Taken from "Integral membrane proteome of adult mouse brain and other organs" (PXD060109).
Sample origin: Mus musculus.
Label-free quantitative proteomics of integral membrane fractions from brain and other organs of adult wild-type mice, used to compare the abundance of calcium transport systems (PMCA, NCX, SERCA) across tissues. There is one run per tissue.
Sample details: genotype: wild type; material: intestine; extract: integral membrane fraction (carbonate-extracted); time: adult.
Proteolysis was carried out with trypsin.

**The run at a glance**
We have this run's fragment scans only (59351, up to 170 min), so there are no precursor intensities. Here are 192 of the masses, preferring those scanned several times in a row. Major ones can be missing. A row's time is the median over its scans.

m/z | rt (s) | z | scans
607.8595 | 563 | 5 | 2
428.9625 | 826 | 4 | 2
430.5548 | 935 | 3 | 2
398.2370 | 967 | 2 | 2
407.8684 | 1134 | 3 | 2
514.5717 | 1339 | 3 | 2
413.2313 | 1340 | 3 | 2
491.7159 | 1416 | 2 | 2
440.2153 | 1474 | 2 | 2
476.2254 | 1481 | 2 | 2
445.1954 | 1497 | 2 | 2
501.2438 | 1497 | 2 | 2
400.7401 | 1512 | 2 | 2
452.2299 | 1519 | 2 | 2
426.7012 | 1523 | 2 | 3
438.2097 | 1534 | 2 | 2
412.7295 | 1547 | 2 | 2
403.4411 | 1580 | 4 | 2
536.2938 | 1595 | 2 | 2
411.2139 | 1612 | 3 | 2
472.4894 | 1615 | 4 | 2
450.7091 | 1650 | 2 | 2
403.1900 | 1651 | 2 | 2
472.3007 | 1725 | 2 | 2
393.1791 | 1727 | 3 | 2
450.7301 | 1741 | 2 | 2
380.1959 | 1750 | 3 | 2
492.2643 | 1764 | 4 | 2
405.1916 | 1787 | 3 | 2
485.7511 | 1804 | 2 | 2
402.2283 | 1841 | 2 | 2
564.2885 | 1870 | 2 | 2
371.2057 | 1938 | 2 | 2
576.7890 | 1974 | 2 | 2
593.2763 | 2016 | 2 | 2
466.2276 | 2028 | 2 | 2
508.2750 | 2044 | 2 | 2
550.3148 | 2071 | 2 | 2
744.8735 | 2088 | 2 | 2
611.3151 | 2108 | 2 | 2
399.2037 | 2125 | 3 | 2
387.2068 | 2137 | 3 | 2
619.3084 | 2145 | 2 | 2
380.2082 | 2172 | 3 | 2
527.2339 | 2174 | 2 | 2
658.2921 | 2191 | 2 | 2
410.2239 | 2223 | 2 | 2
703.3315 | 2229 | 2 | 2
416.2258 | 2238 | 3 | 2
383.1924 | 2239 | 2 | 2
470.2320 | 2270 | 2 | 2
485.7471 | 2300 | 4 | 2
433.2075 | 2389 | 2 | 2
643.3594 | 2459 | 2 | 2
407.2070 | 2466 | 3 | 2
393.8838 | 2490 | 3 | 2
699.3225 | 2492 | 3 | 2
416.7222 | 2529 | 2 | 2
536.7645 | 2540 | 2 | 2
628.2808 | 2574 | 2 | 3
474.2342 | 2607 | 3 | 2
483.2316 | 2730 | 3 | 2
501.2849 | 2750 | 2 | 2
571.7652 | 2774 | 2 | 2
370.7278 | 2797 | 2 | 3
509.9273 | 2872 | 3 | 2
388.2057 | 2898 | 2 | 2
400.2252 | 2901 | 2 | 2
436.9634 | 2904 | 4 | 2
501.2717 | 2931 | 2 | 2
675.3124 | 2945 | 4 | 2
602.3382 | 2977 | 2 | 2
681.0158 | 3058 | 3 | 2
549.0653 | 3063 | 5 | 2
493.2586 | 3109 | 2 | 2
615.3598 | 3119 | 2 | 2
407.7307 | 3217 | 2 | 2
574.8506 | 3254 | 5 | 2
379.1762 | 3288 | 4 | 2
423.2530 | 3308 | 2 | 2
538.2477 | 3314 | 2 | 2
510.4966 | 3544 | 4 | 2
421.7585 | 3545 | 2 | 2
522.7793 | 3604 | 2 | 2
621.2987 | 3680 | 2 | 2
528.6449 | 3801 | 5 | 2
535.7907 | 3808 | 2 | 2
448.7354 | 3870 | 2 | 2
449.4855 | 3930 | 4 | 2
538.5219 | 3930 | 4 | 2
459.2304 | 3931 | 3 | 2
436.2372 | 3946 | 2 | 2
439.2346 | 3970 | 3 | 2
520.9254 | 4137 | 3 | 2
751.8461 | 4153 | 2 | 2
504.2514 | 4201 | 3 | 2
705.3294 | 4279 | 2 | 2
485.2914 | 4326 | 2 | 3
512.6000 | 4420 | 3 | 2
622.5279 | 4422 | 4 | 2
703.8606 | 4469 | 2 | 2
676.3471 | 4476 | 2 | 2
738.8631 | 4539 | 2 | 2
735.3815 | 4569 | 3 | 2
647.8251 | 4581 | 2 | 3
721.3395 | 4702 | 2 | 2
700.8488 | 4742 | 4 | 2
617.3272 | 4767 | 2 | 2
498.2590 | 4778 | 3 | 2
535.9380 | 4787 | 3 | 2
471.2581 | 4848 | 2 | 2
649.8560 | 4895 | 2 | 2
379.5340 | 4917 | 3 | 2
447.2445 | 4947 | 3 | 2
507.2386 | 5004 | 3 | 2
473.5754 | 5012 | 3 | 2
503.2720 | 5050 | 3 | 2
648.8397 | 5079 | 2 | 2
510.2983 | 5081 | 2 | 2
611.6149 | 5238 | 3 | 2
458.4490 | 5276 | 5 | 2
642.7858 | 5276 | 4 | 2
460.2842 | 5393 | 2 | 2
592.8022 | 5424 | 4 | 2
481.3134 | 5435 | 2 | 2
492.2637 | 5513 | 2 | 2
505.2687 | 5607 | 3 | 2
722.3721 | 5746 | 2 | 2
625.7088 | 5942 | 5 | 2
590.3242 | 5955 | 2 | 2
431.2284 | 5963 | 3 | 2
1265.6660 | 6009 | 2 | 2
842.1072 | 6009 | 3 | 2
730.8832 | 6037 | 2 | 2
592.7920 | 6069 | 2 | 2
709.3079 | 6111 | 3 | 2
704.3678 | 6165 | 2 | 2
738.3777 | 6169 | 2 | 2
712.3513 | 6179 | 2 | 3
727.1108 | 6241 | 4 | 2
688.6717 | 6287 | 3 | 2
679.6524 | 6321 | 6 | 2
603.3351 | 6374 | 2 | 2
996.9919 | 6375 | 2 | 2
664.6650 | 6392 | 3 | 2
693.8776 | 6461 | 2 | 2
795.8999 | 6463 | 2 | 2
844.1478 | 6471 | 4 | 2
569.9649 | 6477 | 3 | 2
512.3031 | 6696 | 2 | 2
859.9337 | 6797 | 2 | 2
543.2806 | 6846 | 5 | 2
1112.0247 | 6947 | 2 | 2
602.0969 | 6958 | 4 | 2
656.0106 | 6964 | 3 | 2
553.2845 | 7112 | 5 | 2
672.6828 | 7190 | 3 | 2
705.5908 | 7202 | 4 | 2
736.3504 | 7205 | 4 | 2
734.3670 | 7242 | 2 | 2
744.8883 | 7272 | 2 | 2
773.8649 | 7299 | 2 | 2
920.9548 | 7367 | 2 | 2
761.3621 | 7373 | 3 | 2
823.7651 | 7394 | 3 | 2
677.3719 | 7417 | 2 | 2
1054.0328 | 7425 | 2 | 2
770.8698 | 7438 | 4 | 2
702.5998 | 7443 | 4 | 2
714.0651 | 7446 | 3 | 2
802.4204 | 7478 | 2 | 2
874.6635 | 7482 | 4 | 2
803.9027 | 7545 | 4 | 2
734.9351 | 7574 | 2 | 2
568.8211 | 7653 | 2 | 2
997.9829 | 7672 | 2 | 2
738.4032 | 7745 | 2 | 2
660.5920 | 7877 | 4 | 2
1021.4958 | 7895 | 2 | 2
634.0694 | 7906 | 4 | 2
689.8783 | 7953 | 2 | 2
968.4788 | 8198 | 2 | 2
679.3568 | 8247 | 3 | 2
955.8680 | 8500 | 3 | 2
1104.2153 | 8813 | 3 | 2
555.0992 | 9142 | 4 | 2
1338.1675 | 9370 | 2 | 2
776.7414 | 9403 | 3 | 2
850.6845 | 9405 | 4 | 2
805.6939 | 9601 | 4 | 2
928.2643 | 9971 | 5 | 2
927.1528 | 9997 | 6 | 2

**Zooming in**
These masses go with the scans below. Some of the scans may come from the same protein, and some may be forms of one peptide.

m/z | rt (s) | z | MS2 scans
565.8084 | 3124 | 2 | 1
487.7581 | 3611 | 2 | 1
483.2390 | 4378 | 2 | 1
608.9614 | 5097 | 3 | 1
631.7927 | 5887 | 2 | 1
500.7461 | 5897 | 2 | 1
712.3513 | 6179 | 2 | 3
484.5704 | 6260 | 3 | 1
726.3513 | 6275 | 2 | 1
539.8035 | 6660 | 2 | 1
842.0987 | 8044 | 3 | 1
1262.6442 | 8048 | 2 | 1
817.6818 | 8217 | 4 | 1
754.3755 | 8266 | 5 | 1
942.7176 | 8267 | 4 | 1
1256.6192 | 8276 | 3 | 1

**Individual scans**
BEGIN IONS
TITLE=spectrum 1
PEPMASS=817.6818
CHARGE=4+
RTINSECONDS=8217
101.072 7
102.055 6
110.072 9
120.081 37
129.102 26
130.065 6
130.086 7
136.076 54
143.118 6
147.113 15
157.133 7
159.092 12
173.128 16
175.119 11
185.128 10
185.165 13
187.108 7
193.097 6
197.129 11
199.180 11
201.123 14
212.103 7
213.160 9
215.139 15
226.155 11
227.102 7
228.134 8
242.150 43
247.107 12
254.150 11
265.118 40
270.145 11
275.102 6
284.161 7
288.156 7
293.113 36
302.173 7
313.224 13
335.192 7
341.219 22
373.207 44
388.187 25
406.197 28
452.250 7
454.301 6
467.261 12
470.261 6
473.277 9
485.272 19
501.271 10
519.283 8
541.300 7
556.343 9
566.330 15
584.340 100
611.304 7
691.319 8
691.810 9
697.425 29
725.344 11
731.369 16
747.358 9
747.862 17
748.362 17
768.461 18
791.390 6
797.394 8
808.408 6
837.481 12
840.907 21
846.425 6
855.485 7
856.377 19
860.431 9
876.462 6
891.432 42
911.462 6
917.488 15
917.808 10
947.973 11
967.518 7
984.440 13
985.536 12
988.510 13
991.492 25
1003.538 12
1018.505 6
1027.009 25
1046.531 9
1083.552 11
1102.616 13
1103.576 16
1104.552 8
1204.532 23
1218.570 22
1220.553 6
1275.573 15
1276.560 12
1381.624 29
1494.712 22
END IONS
Peptide: EYLIPKGTTVIASLTSVLYDDKEFPNPEK, confident
Protein: unspecific monooxygenase (Cyp2c65, Q148B1)
Peak annotations: y1 at 147.11 | y3 at 373.21 | y3^2+ at 187.11 | y6 at 731.37 | y8 at 988.51 | y10 at 1218.57 | y11 at 1381.62 | y11^2+ at 691.32 | y12 at 1494.71 | y12^2+ at 747.86 | y13^2+ at 797.39 | y14^2+ at 840.91 | y15^2+ at 891.43 | y16^2+ at 947.97 | y17^2+ at 991.49 | y18^2+ at 1027.01 | y19^2+ at 1083.55 | b2 at 293.11 | b3 at 406.20 | b4 at 519.28 | b9 at 1003.54 | b10 at 1102.62 | y1-18 at 129.10 | y1-17 at 130.09 | y18-17^2+ at 1018.51 | b2-18 at 275.10 | b3-18 at 388.19 | b4-18 at 501.27 | b9-18 at 985.54 | a1 at 102.06 | a2 at 265.12 | int(IA-28) at 157.13 | int(TV-28) at 173.13 | int(IA) at 185.13 | int(VI-28) at 185.17 | int(LT-18) at 197.13 | int(TV) at 201.12 | int(PN) at 212.10 | int(VI) at 213.16 | int(LT) at 215.14 | int(PK) at 226.16 | int(PE) at 227.10 | int(TSV-18) at 270.15 | int(TTV-18) at 284.16 | int(TSV) at 288.16 | int(TTV) at 302.17 | int(PKGTT) at 485.27 | int(PKGTTV) at 584.34 | imm F at 120.08 | imm Y at 136.08 | y12^2+ isotope at 748.36

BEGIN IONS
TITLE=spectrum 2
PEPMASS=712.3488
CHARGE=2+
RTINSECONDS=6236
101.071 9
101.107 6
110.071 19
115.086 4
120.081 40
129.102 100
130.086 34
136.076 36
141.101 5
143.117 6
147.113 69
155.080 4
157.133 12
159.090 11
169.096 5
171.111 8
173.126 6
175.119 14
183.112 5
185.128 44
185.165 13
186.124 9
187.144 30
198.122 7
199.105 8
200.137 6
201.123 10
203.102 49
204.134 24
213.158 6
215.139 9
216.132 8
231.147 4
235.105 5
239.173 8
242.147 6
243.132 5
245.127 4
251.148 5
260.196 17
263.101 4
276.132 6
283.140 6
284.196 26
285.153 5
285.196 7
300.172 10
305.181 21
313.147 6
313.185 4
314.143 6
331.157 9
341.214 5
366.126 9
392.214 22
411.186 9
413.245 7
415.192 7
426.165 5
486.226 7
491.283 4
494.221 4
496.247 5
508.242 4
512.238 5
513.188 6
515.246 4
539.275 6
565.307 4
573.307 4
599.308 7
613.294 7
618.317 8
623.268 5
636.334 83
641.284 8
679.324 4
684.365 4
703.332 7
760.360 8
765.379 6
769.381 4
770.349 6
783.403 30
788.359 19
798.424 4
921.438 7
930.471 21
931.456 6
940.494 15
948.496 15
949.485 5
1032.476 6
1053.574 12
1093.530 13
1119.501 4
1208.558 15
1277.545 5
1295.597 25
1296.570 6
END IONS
Peptide: KSDYFFPFSTGK, confident
Protein: unspecific monooxygenase (Cyp2c65, Q148B1)
Peak annotations: y1 at 147.11 | y2 at 204.13 | y3 at 305.18 | y4 at 392.21 | y5 at 539.28 | y6 at 636.33 | y7 at 783.40 | y8 at 930.47 | y9 at 1093.53 | y10 at 1208.56 | y11 at 1295.60 | b2 at 216.13 | b3 at 331.16 | b4 at 494.22 | b5 at 641.28 | b6 at 788.36 | b8 at 1032.48 | b9 at 1119.50 | y1-18 at 129.10 | y1-17 at 130.09 | y2-18 at 186.12 | y6-18 at 618.32 | y7-18 at 765.38 | b2-18 at 198.12 | b2-17 at 199.11 | b3-18 at 313.15 | b6-18 at 770.35 | a1 at 101.11 | a5 at 613.29 | a6 at 760.36 | parent-18^2+ at 703.33 | int(FS) at 235.11 | int(FP) at 245.13 | int(SDY) at 366.13 | int(DYF) at 426.17 | imm F at 120.08 | imm Y at 136.08

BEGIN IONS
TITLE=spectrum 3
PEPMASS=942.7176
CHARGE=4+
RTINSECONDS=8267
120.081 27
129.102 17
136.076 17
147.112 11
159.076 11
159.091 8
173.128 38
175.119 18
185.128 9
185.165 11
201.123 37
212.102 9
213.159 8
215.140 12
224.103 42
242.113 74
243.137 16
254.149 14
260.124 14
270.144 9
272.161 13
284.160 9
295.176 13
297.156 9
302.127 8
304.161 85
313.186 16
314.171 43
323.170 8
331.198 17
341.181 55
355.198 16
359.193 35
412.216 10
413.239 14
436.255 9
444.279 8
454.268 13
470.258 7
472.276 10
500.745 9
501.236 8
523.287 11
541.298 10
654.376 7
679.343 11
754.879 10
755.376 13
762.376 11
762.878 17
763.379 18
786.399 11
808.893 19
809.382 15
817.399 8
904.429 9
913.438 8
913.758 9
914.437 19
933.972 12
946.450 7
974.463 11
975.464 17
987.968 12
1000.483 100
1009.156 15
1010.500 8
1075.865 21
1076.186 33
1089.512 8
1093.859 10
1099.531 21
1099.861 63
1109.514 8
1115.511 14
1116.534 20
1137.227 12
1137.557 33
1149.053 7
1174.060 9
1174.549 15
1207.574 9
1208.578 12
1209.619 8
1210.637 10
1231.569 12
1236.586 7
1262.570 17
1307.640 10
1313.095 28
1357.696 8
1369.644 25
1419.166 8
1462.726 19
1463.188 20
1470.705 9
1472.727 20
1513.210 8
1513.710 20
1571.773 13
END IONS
Peptide: GTTVIASLTSVLYDDKEFPNPEKFDPSHFLDER, confident
Protein: unspecific monooxygenase (Cyp2c65, Q148B1)
Peak annotations: y1 at 175.12 | y2 at 304.16 | y5 at 679.34 | y8 at 1000.48 | y8^2+ at 500.75 | y9 at 1115.51 | y10 at 1262.57 | y13^2+ at 808.89 | y15^2+ at 914.44 | y16^2+ at 987.97 | y18^2+ at 1116.53 | y19^2+ at 1174.06 | y20^2+ at 1231.57 | y21^2+ at 1313.10 | y22^2+ at 1369.64 | y22^3+ at 913.44 | y23^2+ at 1419.17 | y23^3+ at 946.45 | y24^3+ at 975.46 | y25^2+ at 1513.21 | y25^3+ at 1009.16 | y27^3+ at 1075.87 | y28^3+ at 1099.53 | y29^3+ at 1137.23 | b2 at 159.08 | b3 at 260.12 | b4 at 359.19 | b5 at 472.28 | b3-18 at 242.11 | b4-18 at 341.18 | b5-18 at 454.27 | a4 at 331.20 | a5 at 444.28 | int(TV-28) at 173.13 | int(IA) at 185.13 | int(VI-28) at 185.17 | int(TV) at 201.12 | int(PN) at 212.10 | int(VI) at 213.16 | int(LT) at 215.14 | int(IAS-18) at 254.15 | int(IAS) at 272.16 | int(PEK) at 355.20 | imm F at 120.08 | imm Y at 136.08 | y28^3+ isotope at 1099.86 | y29^3+ isotope at 1137.56 | y25^2+ isotope at 1513.71

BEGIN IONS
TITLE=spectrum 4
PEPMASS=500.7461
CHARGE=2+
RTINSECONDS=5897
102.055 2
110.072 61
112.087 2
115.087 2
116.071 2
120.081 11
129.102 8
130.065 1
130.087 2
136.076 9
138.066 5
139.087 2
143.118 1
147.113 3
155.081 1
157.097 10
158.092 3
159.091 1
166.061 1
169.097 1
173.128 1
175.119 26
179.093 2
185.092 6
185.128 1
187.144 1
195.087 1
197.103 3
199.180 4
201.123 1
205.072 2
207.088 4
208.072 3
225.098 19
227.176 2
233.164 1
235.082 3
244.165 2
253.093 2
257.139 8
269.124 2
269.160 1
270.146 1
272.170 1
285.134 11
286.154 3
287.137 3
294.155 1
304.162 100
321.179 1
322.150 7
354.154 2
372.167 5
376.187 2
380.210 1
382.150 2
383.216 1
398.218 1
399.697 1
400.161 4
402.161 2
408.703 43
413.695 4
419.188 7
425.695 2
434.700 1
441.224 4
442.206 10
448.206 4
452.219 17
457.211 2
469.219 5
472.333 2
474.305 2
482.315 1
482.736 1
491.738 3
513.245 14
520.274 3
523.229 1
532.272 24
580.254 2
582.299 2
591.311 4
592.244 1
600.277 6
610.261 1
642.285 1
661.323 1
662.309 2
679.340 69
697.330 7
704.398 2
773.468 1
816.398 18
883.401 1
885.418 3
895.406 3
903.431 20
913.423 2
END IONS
Against scan 3, this peptide measures about 2767.36 Da lighter. Shared peaks include that scan's y1, y2 and y5.
Peptide: PSHFLDER, confident
Protein: unspecific monooxygenase (Cyp2c65, Q148B1)
Peak annotations: y1 at 175.12 | y2 at 304.16 | y3 at 419.19 | y4 at 532.27 | y5 at 679.34 | y6 at 816.40 | y6^2+ at 408.70 | y7 at 903.43 | y7^2+ at 452.22 | b2 at 185.09 | b3 at 322.15 | b4 at 469.22 | b5 at 582.30 | b6 at 697.33 | y1-17 at 158.09 | y2-18 at 286.15 | y2-17 at 287.14 | y3-17 at 402.16 | y5-17 at 662.31 | y6-18^2+ at 399.70 | y7-18 at 885.42 | a2 at 157.10 | a3 at 294.16 | a4 at 441.22 | parent-18^2+ at 491.74 | int(SH-28) at 197.10 | int(SH-18) at 207.09 | int(SH) at 225.10 | int(HF-28) at 257.14 | int(HF) at 285.13 | int(SHF-18) at 354.15 | int(SHF) at 372.17 | int(FLD) at 376.19 | int(HFL) at 398.22 | int(HFLD) at 513.25 | imm E at 102.06 | imm H at 110.07 | imm R-17 at 112.09 | imm F at 120.08

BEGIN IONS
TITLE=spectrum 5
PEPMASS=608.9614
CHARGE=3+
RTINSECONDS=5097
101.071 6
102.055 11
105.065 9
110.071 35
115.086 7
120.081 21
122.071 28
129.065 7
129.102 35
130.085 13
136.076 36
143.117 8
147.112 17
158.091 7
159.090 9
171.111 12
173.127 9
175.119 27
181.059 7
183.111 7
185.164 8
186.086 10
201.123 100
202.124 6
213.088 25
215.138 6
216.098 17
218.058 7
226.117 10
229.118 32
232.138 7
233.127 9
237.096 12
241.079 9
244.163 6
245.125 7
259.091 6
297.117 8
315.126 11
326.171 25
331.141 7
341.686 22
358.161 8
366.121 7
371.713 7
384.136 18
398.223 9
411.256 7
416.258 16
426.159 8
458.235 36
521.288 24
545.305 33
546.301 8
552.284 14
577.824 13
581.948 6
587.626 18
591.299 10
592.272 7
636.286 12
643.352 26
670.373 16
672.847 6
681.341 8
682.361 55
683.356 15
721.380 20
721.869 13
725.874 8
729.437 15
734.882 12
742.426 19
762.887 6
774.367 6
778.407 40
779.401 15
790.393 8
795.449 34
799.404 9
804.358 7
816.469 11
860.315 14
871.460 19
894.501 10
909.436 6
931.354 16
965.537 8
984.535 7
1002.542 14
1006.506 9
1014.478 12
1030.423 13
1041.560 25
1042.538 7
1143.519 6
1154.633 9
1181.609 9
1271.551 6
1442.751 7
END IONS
Peptide: (fo)-HSMPYTDAVLHEIQR, tentative / HS(fo)MPYTDAVLHEIQR, tentative
Too few site-determining ions to place the modification firmly.
Protein: unspecific monooxygenase (Cyp2c65, Q148B1)
Peak annotations, assuming the first: y1 at 175.12 | y3 at 416.26 | y4 at 545.31 | y5 at 682.36 | y5^2+ at 341.69 | y6 at 795.45 | y6^2+ at 398.22 | y7 at 894.50 | y8 at 965.54 | y10 at 1181.61 | y11^2+ at 672.85 | y12^2+ at 721.38 | b3 at 384.14 | b7 at 860.32 | b8 at 931.35 | b9 at 1030.42 | b10 at 1143.52 | y1-17 at 158.09 | y6-17 at 778.41 | b3-18 at 366.12 | imm Q at 101.07 | imm E at 102.06 | imm H at 110.07 | imm Y at 136.08

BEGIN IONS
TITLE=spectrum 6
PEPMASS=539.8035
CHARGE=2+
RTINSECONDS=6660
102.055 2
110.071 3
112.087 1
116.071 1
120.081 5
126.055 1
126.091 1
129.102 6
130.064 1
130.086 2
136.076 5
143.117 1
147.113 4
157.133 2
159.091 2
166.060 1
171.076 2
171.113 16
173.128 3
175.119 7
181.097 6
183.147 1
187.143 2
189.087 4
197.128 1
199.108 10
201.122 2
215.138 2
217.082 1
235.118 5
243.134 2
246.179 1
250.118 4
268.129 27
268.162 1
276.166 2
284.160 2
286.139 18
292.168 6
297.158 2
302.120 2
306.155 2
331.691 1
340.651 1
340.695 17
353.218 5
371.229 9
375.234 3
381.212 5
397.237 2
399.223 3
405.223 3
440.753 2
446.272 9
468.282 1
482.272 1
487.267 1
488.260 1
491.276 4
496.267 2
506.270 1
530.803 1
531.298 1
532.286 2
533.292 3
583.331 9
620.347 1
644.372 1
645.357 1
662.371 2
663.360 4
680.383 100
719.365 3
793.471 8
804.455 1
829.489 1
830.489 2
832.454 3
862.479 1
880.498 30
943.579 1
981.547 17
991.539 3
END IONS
Peptide: PTSLPHAVTR, confident
Protein: unspecific monooxygenase (Cyp2c65, Q148B1)
Peak annotations: y1 at 175.12 | y2 at 276.17 | y3 at 375.23 | y4 at 446.27 | y5 at 583.33 | y5^2+ at 292.17 | y6 at 680.38 | y6^2+ at 340.70 | y7 at 793.47 | y7^2+ at 397.24 | y8 at 880.50 | y8^2+ at 440.75 | y9 at 981.55 | y9^2+ at 491.28 | b2 at 199.11 | b3 at 286.14 | b4 at 399.22 | y6-18 at 662.37 | y6-17 at 663.36 | y6-18^2+ at 331.69 | y9-18^2+ at 482.27 | b2-18 at 181.10 | b3-18 at 268.13 | b4-18 at 381.21 | a2 at 171.11 | a4 at 371.23 | parent-18^2+ at 530.80 | int(TS-18) at 171.08 | int(SL-28) at 173.13 | int(TS) at 189.09 | int(SL) at 201.12 | int(PH) at 235.12 | int(PHA) at 306.16 | int(PHAV) at 405.22 | int(PHAVT) at 506.27 | imm H at 110.07 | imm R-17 at 112.09

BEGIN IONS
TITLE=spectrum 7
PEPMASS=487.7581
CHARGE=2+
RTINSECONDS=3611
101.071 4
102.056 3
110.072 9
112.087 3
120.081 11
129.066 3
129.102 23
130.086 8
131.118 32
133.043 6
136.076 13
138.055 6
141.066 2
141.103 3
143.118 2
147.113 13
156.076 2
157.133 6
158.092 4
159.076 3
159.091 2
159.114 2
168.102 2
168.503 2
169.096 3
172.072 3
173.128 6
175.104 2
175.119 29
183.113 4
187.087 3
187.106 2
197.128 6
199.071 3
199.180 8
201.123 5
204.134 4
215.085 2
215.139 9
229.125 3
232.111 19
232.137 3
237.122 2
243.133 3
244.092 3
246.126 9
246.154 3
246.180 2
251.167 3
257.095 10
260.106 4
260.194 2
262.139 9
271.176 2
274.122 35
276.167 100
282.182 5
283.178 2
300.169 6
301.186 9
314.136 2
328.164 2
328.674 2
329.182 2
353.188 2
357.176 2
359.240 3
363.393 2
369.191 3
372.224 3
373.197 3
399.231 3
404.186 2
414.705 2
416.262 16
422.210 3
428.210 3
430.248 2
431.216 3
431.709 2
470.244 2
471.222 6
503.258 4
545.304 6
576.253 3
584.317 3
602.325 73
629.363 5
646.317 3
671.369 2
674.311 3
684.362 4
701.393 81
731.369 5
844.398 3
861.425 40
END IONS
Peptide: IC(cam)VGEGLAR, confident
Protein: unspecific monooxygenase (Cyp2c65, Q148B1)
Peak annotations: y1 at 175.12 | y2 at 246.15 | y3 at 359.24 | y4 at 416.26 | y5 at 545.30 | y6 at 602.33 | y7 at 701.39 | y8 at 861.43 | y8^2+ at 431.22 | b2 at 274.12 | y1-17 at 158.09 | y4-17 at 399.23 | y6-18 at 584.32 | y7-17 at 684.36 | y8-17 at 844.40 | y8-18^2+ at 422.21 | a2 at 246.13 | int(C(cam)V-28) at 232.11 | int(GEG) at 244.09 | int(C(cam)V) at 260.11 | int(GEGL) at 357.18 | imm E at 102.06 | imm R-17 at 112.09 | imm C(cam) at 133.04

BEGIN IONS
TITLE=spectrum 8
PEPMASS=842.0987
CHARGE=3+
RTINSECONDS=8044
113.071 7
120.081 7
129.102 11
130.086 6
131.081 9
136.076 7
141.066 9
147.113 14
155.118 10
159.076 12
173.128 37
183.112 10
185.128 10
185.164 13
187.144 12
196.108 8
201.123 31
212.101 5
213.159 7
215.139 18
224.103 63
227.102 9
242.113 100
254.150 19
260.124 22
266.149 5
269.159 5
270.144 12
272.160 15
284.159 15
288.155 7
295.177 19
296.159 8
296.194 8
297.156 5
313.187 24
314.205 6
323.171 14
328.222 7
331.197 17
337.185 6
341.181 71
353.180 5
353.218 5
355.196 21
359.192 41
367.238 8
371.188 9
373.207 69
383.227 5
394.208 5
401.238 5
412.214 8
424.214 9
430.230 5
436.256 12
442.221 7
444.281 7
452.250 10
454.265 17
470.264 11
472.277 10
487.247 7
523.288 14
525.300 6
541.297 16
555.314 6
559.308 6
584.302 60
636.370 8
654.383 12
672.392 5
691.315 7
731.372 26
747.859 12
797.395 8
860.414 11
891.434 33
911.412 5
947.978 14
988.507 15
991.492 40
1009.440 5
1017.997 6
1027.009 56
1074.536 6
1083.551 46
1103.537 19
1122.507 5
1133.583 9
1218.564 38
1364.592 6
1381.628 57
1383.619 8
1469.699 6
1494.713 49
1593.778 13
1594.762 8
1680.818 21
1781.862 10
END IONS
Compared with scan 1, this peptide measures about 743.42 Da lighter. Recurring here: scan 1's y12, y12^2+, y13^2+, y15^2+, y16^2+, y17^2+, y18^2+ and y19^2+. Moved by the same mass: that scan's b10 to 359.19 (b4 here).
Peptide: GTTVIASLTSVLYDDKEFPNPEK, confident
Protein: unspecific monooxygenase (Cyp2c65, Q148B1)
Peak annotations: y1 at 147.11 | y3 at 373.21 | y4 at 487.25 | y5 at 584.30 | y6 at 731.37 | y7 at 860.41 | y8 at 988.51 | y9 at 1103.54 | y10 at 1218.56 | y11 at 1381.63 | y11^2+ at 691.32 | y12 at 1494.71 | y12^2+ at 747.86 | y13 at 1593.78 | y13^2+ at 797.40 | y14 at 1680.82 | y15 at 1781.86 | y15^2+ at 891.43 | y16^2+ at 947.98 | y17^2+ at 991.49 | y18^2+ at 1027.01 | y19^2+ at 1083.55 | b2 at 159.08 | b3 at 260.12 | b4 at 359.19 | b5 at 472.28 | y1-18 at 129.10 | y1-17 at 130.09 | y3-18 at 355.20 | y11-17 at 1364.59 | y18-18^2+ at 1018.00 | b2-18 at 141.07 | b3-18 at 242.11 | b4-18 at 341.18 | b5-18 at 454.27 | b6-18 at 525.30 | a2 at 131.08 | a4 at 331.20 | a5 at 444.28 | int(TV-28) at 173.13 | int(TV-18) at 183.11 | int(IA) at 185.13 | int(VI-28) at 185.16 | int(LT-28) at 187.14 | int(TV) at 201.12 | int(PN) at 212.10 | int(VI) at 213.16 | int(LT) at 215.14 | int(PE) at 227.10 | int(IAS-18) at 254.15 | int(TSV-18) at 270.14 | int(IAS) at 272.16 | int(TSV) at 288.16 | int(TVI) at 314.21 | int(LTSV) at 401.24 | imm F at 120.08 | imm Y at 136.08

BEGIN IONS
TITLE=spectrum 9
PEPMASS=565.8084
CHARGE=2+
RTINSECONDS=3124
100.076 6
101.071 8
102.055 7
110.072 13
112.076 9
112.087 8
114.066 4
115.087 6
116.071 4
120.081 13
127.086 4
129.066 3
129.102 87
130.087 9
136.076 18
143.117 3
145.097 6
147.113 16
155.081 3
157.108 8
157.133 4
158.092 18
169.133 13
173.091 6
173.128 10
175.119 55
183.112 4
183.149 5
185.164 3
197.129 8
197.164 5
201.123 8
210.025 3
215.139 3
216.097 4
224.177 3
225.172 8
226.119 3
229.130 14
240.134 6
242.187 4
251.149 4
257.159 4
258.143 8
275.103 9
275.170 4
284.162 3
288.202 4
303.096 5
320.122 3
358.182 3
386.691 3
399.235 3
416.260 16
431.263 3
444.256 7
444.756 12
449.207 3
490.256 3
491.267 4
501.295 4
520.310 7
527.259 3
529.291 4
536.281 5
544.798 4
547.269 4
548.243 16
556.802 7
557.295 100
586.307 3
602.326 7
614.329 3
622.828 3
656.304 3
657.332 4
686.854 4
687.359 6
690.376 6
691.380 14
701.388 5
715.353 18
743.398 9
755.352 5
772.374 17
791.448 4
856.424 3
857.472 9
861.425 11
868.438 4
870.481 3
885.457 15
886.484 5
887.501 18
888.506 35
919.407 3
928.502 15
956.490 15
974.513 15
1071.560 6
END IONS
Against scan 7, this peptide measures about 156.10 Da heavier. The peaks in common include that scan's y1, y4, y6, y7 and y8.
Peptide: RIC(cam)VGEGLAR, confident
Protein: unspecific monooxygenase (Cyp2c65, Q148B1)
Peak annotations: y1 at 175.12 | y4 at 416.26 | y6 at 602.33 | y7 at 701.39 | y8 at 861.43 | y9 at 974.51 | b4 at 529.29 | b5 at 586.31 | b6 at 715.35 | b6^2+ at 358.18 | b7 at 772.37 | b7^2+ at 386.69 | b8 at 885.46 | b9 at 956.49 | y1-18 at 157.11 | y1-17 at 158.09 | y2-17 at 229.13 | y4-17 at 399.24 | b7-17 at 755.35 | b8-17 at 868.44 | a4 at 501.30 | a6 at 687.36 | a9 at 928.50 | parent-18^2+ at 556.80 | parent-17^2+ at 557.30 | imm E at 102.06 | imm R-17 at 112.09

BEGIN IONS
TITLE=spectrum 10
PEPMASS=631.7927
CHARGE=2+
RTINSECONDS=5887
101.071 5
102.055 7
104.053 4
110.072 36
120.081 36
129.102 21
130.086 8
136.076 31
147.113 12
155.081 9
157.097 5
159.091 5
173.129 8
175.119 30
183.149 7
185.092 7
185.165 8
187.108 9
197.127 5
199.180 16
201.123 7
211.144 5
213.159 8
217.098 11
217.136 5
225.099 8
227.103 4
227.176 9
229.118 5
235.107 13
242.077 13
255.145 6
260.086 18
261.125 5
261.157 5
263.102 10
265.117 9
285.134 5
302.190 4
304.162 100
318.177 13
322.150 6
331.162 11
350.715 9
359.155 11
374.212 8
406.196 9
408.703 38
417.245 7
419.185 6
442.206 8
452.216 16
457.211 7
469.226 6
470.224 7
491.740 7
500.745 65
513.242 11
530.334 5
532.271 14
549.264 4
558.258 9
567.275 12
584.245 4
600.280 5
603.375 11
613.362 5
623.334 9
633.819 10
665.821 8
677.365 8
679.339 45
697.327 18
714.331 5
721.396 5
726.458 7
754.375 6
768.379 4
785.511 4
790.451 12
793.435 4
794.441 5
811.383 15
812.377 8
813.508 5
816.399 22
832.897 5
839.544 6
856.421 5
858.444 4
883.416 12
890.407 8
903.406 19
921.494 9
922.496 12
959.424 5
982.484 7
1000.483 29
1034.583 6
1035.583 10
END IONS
Compared with scan 4, the neutral mass is about 262.09 Da heavier. Shared peaks include scan 4's y1, y2, y3, y4, y5, y6, y6^2+ and y7^2+. Moved by the same mass: scan 4's b3 to 584.25 (b5 here), b6 to 959.42 (b8 here).
Peptide: FDPSHFLDER, confident
Protein: unspecific monooxygenase (Cyp2c65, Q148B1)
Peak annotations: y1 at 175.12 | y2 at 304.16 | y3 at 419.19 | y4 at 532.27 | y5 at 679.34 | y6 at 816.40 | y6^2+ at 408.70 | y7^2+ at 452.22 | y8 at 1000.48 | y8^2+ at 500.75 | y9^2+ at 558.26 | b2 at 263.10 | b5 at 584.25 | b8 at 959.42 | y8-18^2+ at 491.74 | a2 at 235.11 | int(PS-28) at 157.10 | int(PS) at 185.09 | int(LD-28) at 201.12 | int(SH) at 225.10 | int(LD) at 229.12 | int(HF) at 285.13 | int(PSH) at 322.15 | int(HFLD) at 513.24 | int(PSHFLD) at 697.33 | imm E at 102.06 | imm H at 110.07 | imm F at 120.08
Probable second peptide in the scan: GSDVIIM(ox)LVGNK/2 at m/z 631.34, with y1 at 147.11 | b3 at 260.09 | y2 at 261.16 | y3 at 318.18 | b4 at 359.16 | y4 at 417.25 | y6 at 677.37 | y7 at 790.45

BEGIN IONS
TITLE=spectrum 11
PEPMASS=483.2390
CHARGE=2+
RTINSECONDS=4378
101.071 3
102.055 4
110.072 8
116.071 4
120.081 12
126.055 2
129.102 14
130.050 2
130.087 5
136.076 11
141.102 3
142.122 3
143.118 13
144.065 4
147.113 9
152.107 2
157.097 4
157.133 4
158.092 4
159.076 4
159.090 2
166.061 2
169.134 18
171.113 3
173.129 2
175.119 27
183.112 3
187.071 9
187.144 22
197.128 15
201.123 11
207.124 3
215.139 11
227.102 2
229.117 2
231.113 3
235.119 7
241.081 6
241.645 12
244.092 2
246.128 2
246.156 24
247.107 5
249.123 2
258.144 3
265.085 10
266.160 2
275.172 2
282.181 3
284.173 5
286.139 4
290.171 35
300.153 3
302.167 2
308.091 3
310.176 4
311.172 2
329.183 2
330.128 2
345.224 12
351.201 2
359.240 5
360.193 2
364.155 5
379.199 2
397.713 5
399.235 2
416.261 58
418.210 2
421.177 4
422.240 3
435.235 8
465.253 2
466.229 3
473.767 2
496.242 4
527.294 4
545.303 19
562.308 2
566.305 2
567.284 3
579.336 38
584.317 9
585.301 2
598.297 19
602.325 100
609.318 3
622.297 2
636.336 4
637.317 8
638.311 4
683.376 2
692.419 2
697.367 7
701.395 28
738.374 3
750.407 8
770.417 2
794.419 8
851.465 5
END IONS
Against scan 7, this peptide measures about 9.04 Da lighter. The peaks in common include that scan's y1, y2, y3, y4, y5, y6 and y7. Shifted by that mass: scan 7's b2 to 265.09.
Peptide: IC(triox)VGEGLAR, fairly confident
Protein: unspecific monooxygenase (Cyp2c65, Q148B1)
Peak annotations: y1 at 175.12 | y2 at 246.16 | y3 at 359.24 | y4 at 416.26 | y5 at 545.30 | y6 at 602.33 | y7 at 701.40 | y7^2+ at 351.20 | b2 at 265.09 | b3 at 364.16 | b4 at 421.18 | y1-17 at 158.09 | y4-17 at 399.24 | y5-18 at 527.29 | y6-18 at 584.32 | y6-17 at 585.30 | int(GEG) at 244.09 | int(VGE) at 286.14 | int(EGL) at 300.15 | int(C(triox)VG) at 308.09 | imm E at 102.06

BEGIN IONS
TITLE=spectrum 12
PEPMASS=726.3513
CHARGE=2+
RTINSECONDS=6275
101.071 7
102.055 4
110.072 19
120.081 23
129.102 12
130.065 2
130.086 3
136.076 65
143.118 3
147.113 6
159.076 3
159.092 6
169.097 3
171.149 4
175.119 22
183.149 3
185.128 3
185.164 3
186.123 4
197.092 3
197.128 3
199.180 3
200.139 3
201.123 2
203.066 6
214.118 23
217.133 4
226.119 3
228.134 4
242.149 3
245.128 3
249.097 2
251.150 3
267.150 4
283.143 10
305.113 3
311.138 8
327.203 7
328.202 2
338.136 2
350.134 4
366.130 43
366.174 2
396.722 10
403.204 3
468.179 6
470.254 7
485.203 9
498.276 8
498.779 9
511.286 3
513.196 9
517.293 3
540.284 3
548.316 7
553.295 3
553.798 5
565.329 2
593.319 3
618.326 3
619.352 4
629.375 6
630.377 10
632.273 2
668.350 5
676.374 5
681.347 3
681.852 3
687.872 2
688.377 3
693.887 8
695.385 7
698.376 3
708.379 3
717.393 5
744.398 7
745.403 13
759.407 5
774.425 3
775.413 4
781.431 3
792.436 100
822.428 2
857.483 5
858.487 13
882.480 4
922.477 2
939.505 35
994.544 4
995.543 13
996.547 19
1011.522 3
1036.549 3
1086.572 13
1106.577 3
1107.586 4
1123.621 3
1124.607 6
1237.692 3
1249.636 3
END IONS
Peptide: SDYFFPFSTGKR, confident
Protein: unspecific monooxygenase (Cyp2c65, Q148B1)
Peak annotations: y1 at 175.12 | y5 at 548.32 | y6 at 695.39 | y7 at 792.44 | y7^2+ at 396.72 | y8 at 939.51 | y8^2+ at 470.25 | y9 at 1086.57 | y10 at 1249.64 | b2 at 203.07 | b3 at 366.13 | b4 at 513.20 | y7-18 at 774.43 | y7-17 at 775.41 | y8-17 at 922.48 | a3 at 338.14 | a4 at 485.20 | int(TG) at 159.08 | int(GK) at 186.12 | int(FP-28) at 217.13 | int(FP) at 245.13 | int(YF-28) at 283.14 | int(YF) at 311.14 | int(PFSTGK) at 618.33 | imm F at 120.08 | imm Y at 136.08

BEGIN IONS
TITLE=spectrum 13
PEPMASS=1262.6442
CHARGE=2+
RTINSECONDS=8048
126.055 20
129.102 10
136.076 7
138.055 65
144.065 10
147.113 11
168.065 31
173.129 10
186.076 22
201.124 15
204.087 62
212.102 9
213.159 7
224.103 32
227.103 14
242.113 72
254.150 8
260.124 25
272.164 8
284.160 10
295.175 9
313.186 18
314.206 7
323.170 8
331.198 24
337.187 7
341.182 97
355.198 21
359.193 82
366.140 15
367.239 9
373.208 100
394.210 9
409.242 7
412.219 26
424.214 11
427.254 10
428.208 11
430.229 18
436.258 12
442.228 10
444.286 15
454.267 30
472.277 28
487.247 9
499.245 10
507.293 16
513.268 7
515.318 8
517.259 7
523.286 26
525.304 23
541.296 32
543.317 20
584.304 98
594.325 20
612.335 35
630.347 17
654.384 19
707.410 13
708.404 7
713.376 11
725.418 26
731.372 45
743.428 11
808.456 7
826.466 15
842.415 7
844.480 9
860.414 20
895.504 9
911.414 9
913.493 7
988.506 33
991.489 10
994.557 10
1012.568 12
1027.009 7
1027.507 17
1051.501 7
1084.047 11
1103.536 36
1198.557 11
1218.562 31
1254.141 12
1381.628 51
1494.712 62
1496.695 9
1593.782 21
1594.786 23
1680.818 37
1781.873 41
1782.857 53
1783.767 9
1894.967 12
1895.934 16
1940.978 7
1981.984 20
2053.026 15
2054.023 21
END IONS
Same neutral mass as scan 8, in a different charge state and at about the same time. Shared peaks include scan 8's y10, y11, y12, y13, y14, y15, y17^2+ and y18^2+.
Peptide: GTTVIASLTSVLYDDKEFPNPEK, confident
Protein: unspecific monooxygenase (Cyp2c65, Q148B1)
Peak annotations: y1 at 147.11 | y3 at 373.21 | y4 at 487.25 | y5 at 584.30 | y6 at 731.37 | y7 at 860.41 | y8 at 988.51 | y9 at 1103.54 | y10 at 1218.56 | y11 at 1381.63 | y12 at 1494.71 | y13 at 1593.78 | y14 at 1680.82 | y15 at 1781.87 | y17 at 1981.98 | y17^2+ at 991.49 | y18 at 2053.03 | y18^2+ at 1027.01 | b3 at 260.12 | b4 at 359.19 | b5 at 472.28 | b6 at 543.32 | b7 at 630.35 | b8 at 743.43 | b9 at 844.48 | b18 at 1940.98 | y1-18 at 129.10 | y3-18 at 355.20 | y7-18 at 842.42 | b3-18 at 242.11 | b4-18 at 341.18 | b5-18 at 454.27 | b6-18 at 525.30 | b7-18 at 612.34 | b8-18 at 725.42 | b9-18 at 826.47 | b10-18 at 913.49 | b11-18 at 1012.57 | a4 at 331.20 | a6 at 515.32 | parent-17^2+ at 1254.14 | int(TV-28) at 173.13 | int(TV) at 201.12 | int(PN) at 212.10 | int(VI) at 213.16 | int(PE) at 227.10 | int(TVI) at 314.21 | imm Y at 136.08 | y18^2+ isotope at 1027.51 | y13 isotope at 1594.79 | y18 isotope at 2054.02

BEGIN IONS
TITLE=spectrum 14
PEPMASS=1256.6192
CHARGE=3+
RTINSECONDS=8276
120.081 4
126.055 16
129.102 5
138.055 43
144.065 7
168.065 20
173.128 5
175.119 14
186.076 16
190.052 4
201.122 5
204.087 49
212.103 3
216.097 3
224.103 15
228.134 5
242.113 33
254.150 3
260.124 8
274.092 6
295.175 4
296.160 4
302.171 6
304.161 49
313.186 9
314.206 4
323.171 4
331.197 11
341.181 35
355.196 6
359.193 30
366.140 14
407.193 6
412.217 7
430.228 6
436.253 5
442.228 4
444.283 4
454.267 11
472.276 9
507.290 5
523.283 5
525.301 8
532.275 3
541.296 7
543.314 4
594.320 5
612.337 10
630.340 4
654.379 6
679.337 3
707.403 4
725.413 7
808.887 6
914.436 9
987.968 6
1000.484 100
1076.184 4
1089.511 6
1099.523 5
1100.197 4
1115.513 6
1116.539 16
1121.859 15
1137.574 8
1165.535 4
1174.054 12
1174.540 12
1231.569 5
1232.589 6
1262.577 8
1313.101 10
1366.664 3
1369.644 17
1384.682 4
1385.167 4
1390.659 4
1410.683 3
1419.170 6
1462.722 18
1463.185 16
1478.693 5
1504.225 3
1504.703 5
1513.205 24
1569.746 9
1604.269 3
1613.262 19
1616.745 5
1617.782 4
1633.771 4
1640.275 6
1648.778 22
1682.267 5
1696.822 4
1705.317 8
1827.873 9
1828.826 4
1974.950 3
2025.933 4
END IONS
The same neutral mass as scan 3, in a different charge state and at about the same time. Recurring here: that scan's y16^2+, y18^2+, y19^2+, y20^2+, y21^2+, y22^2+, y23^2+ and y25^2+.
Peptide: GTTVIASLTSVLYDDKEFPNPEKFDPSHFLDER, confident
Protein: unspecific monooxygenase (Cyp2c65, Q148B1)
Peak annotations: y1 at 175.12 | y2 at 304.16 | y4 at 532.28 | y5 at 679.34 | y8 at 1000.48 | y9 at 1115.51 | y10 at 1262.58 | y11 at 1390.66 | y13 at 1616.75 | y13^2+ at 808.89 | y15 at 1827.87 | y15^2+ at 914.44 | y16 at 1974.95 | y16^2+ at 987.97 | y18^2+ at 1116.54 | y19^2+ at 1174.05 | y20^2+ at 1231.57 | y21^2+ at 1313.10 | y22^2+ at 1369.64 | y23^2+ at 1419.17 | y25^2+ at 1513.21 | y26^2+ at 1569.75 | y27^2+ at 1613.26 | y28^2+ at 1648.78 | y29^2+ at 1705.32 | b3 at 260.12 | b4 at 359.19 | b5 at 472.28 | b6 at 543.31 | b7 at 630.34 | b25^2+ at 1384.68 | y19-17^2+ at 1165.54 | y23-17^2+ at 1410.68 | y25-18^2+ at 1504.23 | y25-17^2+ at 1504.70 | y27-18^2+ at 1604.27 | y28-17^2+ at 1640.28 | y29-17^2+ at 1696.82 | b3-18 at 242.11 | b4-18 at 341.18 | b5-18 at 454.27 | b6-18 at 525.30 | b7-18 at 612.34 | b8-18 at 725.41 | a4 at 331.20 | a5 at 444.28 | int(TV-28) at 173.13 | int(TV) at 201.12 | int(PN) at 212.10 | int(TTV) at 302.17 | int(TVI) at 314.21 | int(PEK) at 355.20 | imm F at 120.08

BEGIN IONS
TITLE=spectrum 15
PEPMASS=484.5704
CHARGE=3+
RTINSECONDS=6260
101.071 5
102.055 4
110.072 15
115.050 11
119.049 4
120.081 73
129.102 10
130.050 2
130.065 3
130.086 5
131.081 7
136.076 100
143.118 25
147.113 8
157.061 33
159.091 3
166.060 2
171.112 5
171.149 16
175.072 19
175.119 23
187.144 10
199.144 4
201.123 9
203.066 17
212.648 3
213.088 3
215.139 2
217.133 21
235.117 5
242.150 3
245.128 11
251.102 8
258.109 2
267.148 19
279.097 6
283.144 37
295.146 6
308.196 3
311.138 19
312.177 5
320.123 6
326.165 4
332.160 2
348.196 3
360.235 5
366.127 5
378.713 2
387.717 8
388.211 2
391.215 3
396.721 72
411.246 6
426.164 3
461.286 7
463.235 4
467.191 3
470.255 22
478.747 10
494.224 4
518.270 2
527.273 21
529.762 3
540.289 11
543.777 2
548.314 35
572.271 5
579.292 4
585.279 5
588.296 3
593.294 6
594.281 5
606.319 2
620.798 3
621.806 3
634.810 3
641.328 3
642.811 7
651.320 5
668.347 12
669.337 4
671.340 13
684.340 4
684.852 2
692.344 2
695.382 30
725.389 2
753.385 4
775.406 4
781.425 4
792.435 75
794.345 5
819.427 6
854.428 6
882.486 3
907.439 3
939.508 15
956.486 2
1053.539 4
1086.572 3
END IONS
The same neutral mass as scan 12, in a different charge state and at about the same time. Recurring here: that scan's y1, y5, y6, y7, y7^2+, y8, y8^2+ and y9.
Peptide: SDYFFPFSTGKR, confident
Protein: unspecific monooxygenase (Cyp2c65, Q148B1)
Peak annotations: y1 at 175.12 | y3 at 360.24 | y4 at 461.29 | y5 at 548.31 | y6 at 695.38 | y6^2+ at 348.20 | y7 at 792.44 | y7^2+ at 396.72 | y8 at 939.51 | y8^2+ at 470.26 | y9 at 1086.57 | b2 at 203.07 | b3 at 366.13 | y7-17 at 775.41 | y7-18^2+ at 387.72 | y7-17^2+ at 388.21 | a2 at 175.07 | int(FP-28) at 217.13 | int(FP) at 245.13 | int(DY-28) at 251.10 | int(FF-28) at 267.15 | int(DY) at 279.10 | int(YF-28) at 283.14 | int(FF) at 295.15 | int(YF) at 311.14 | int(PFS) at 332.16 | int(DYF) at 426.16 | imm F at 120.08 | imm Y at 136.08
Probable second peptide in the scan: VVDFAHHLEHVTPPLAQETLQEVHR/6 at m/z 484.59, with b2 at 199.14 | y2 at 312.18 | y3 at 411.25 | y4 at 540.29 | y5 at 668.35 | b6 at 669.34 | y6 at 781.43

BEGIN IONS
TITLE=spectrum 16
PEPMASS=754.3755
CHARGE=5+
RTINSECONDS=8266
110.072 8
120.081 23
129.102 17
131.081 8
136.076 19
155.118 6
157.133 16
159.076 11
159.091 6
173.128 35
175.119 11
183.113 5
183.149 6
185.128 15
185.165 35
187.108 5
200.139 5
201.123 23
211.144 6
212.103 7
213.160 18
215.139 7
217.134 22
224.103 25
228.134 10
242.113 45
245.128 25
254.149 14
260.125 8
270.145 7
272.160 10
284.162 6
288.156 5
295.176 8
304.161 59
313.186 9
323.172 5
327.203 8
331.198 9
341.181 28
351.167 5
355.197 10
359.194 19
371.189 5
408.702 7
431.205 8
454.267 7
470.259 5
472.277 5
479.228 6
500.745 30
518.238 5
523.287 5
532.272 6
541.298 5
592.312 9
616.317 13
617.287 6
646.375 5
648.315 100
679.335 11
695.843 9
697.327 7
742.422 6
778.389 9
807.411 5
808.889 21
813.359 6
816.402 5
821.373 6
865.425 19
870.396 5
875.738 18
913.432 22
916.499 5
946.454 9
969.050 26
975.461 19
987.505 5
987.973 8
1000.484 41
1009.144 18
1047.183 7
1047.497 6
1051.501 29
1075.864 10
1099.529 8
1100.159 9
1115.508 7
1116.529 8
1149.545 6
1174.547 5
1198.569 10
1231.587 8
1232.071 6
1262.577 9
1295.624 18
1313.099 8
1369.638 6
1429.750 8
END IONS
Same neutral mass as scan 3, at another charge and at about the same time. Shared peaks include scan 3's y21^2+, y22^2+, y22^3+, y23^3+, y24^3+, y25^3+, y27^3+ and y28^3+.
Peptide: GTTVIASLTSVLYDDKEFPNPEKFDPSHFLDER, confident
Protein: unspecific monooxygenase (Cyp2c65, Q148B1)
Peak annotations: y1 at 175.12 | y2 at 304.16 | y4 at 532.27 | y5 at 679.34 | y6 at 816.40 | y6^2+ at 408.70 | y8 at 1000.48 | y8^2+ at 500.75 | y9 at 1115.51 | y10 at 1262.58 | y11^2+ at 695.84 | y13^2+ at 808.89 | y16^2+ at 987.97 | y18^2+ at 1116.53 | y20^3+ at 821.37 | y21^2+ at 1313.10 | y21^3+ at 875.74 | y22^2+ at 1369.64 | y22^3+ at 913.43 | y23^3+ at 946.45 | y24^3+ at 975.46 | y25^3+ at 1009.14 | y27^3+ at 1075.86 | y28^3+ at 1099.53 | b2 at 159.08 | b3 at 260.13 | b4 at 359.19 | b5 at 472.28 | b32^3+ at 1198.57 | b3-18 at 242.11 | b4-18 at 341.18 | b5-18 at 454.27 | a2 at 131.08 | a4 at 331.20 | int(IA-28) at 157.13 | int(TV-28) at 173.13 | int(TV-18) at 183.11 | int(IA) at 185.13 | int(VI-28) at 185.17 | int(SV) at 187.11 | int(TV) at 201.12 | int(PN) at 212.10 | int(VI) at 213.16 | int(LT) at 215.14 | int(FP-28) at 217.13 | int(FP) at 245.13 | int(IAS-18) at 254.15 | int(TSV-18) at 270.15 | int(IAS) at 272.16 | int(TSV) at 288.16 | int(PEK) at 355.20 | int(PSHFLD) at 697.33 | imm H at 110.07 | imm F at 120.08 | imm Y at 136.08

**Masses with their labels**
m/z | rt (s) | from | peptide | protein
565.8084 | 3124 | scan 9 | RIC(cam)VGEGLAR | Cyp2c65
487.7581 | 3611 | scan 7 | IC(cam)VGEGLAR | Cyp2c65
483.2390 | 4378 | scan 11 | IC(triox)VGEGLAR | Cyp2c65
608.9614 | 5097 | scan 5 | (fo)-HSMPYTDAVLHEIQR (site uncertain) | Cyp2c65
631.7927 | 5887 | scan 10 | FDPSHFLDER | Cyp2c65
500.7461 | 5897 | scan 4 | PSHFLDER | Cyp2c65
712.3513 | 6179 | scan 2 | KSDYFFPFSTGK | Cyp2c65
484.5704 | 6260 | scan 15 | SDYFFPFSTGKR | Cyp2c65
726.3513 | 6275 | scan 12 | SDYFFPFSTGKR | Cyp2c65
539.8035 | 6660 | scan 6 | PTSLPHAVTR | Cyp2c65
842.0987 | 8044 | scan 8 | GTTVIASLTSVLYDDKEFPNPEK | Cyp2c65
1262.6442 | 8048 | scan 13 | GTTVIASLTSVLYDDKEFPNPEK | Cyp2c65
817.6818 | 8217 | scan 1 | EYLIPKGTTVIASLTSVLYDDKEFPNPEK | Cyp2c65
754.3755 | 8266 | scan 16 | GTTVIASLTSVLYDDKEFPNPEKFDPSHFLDER | Cyp2c65
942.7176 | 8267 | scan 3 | GTTVIASLTSVLYDDKEFPNPEKFDPSHFLDER | Cyp2c65
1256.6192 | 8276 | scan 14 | GTTVIASLTSVLYDDKEFPNPEKFDPSHFLDER | Cyp2c65

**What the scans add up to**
- Scans 1, 2, 3, 4, 5, 6, 7, 8, 9, 10, 11, 12, 13, 14, 15 and 16: 11 peptides of unspecific monooxygenase (Cyp2c65, Q148B1). These scans cover residues 343-357, 363-372, 378-416 and 421-442 of its 490 residues.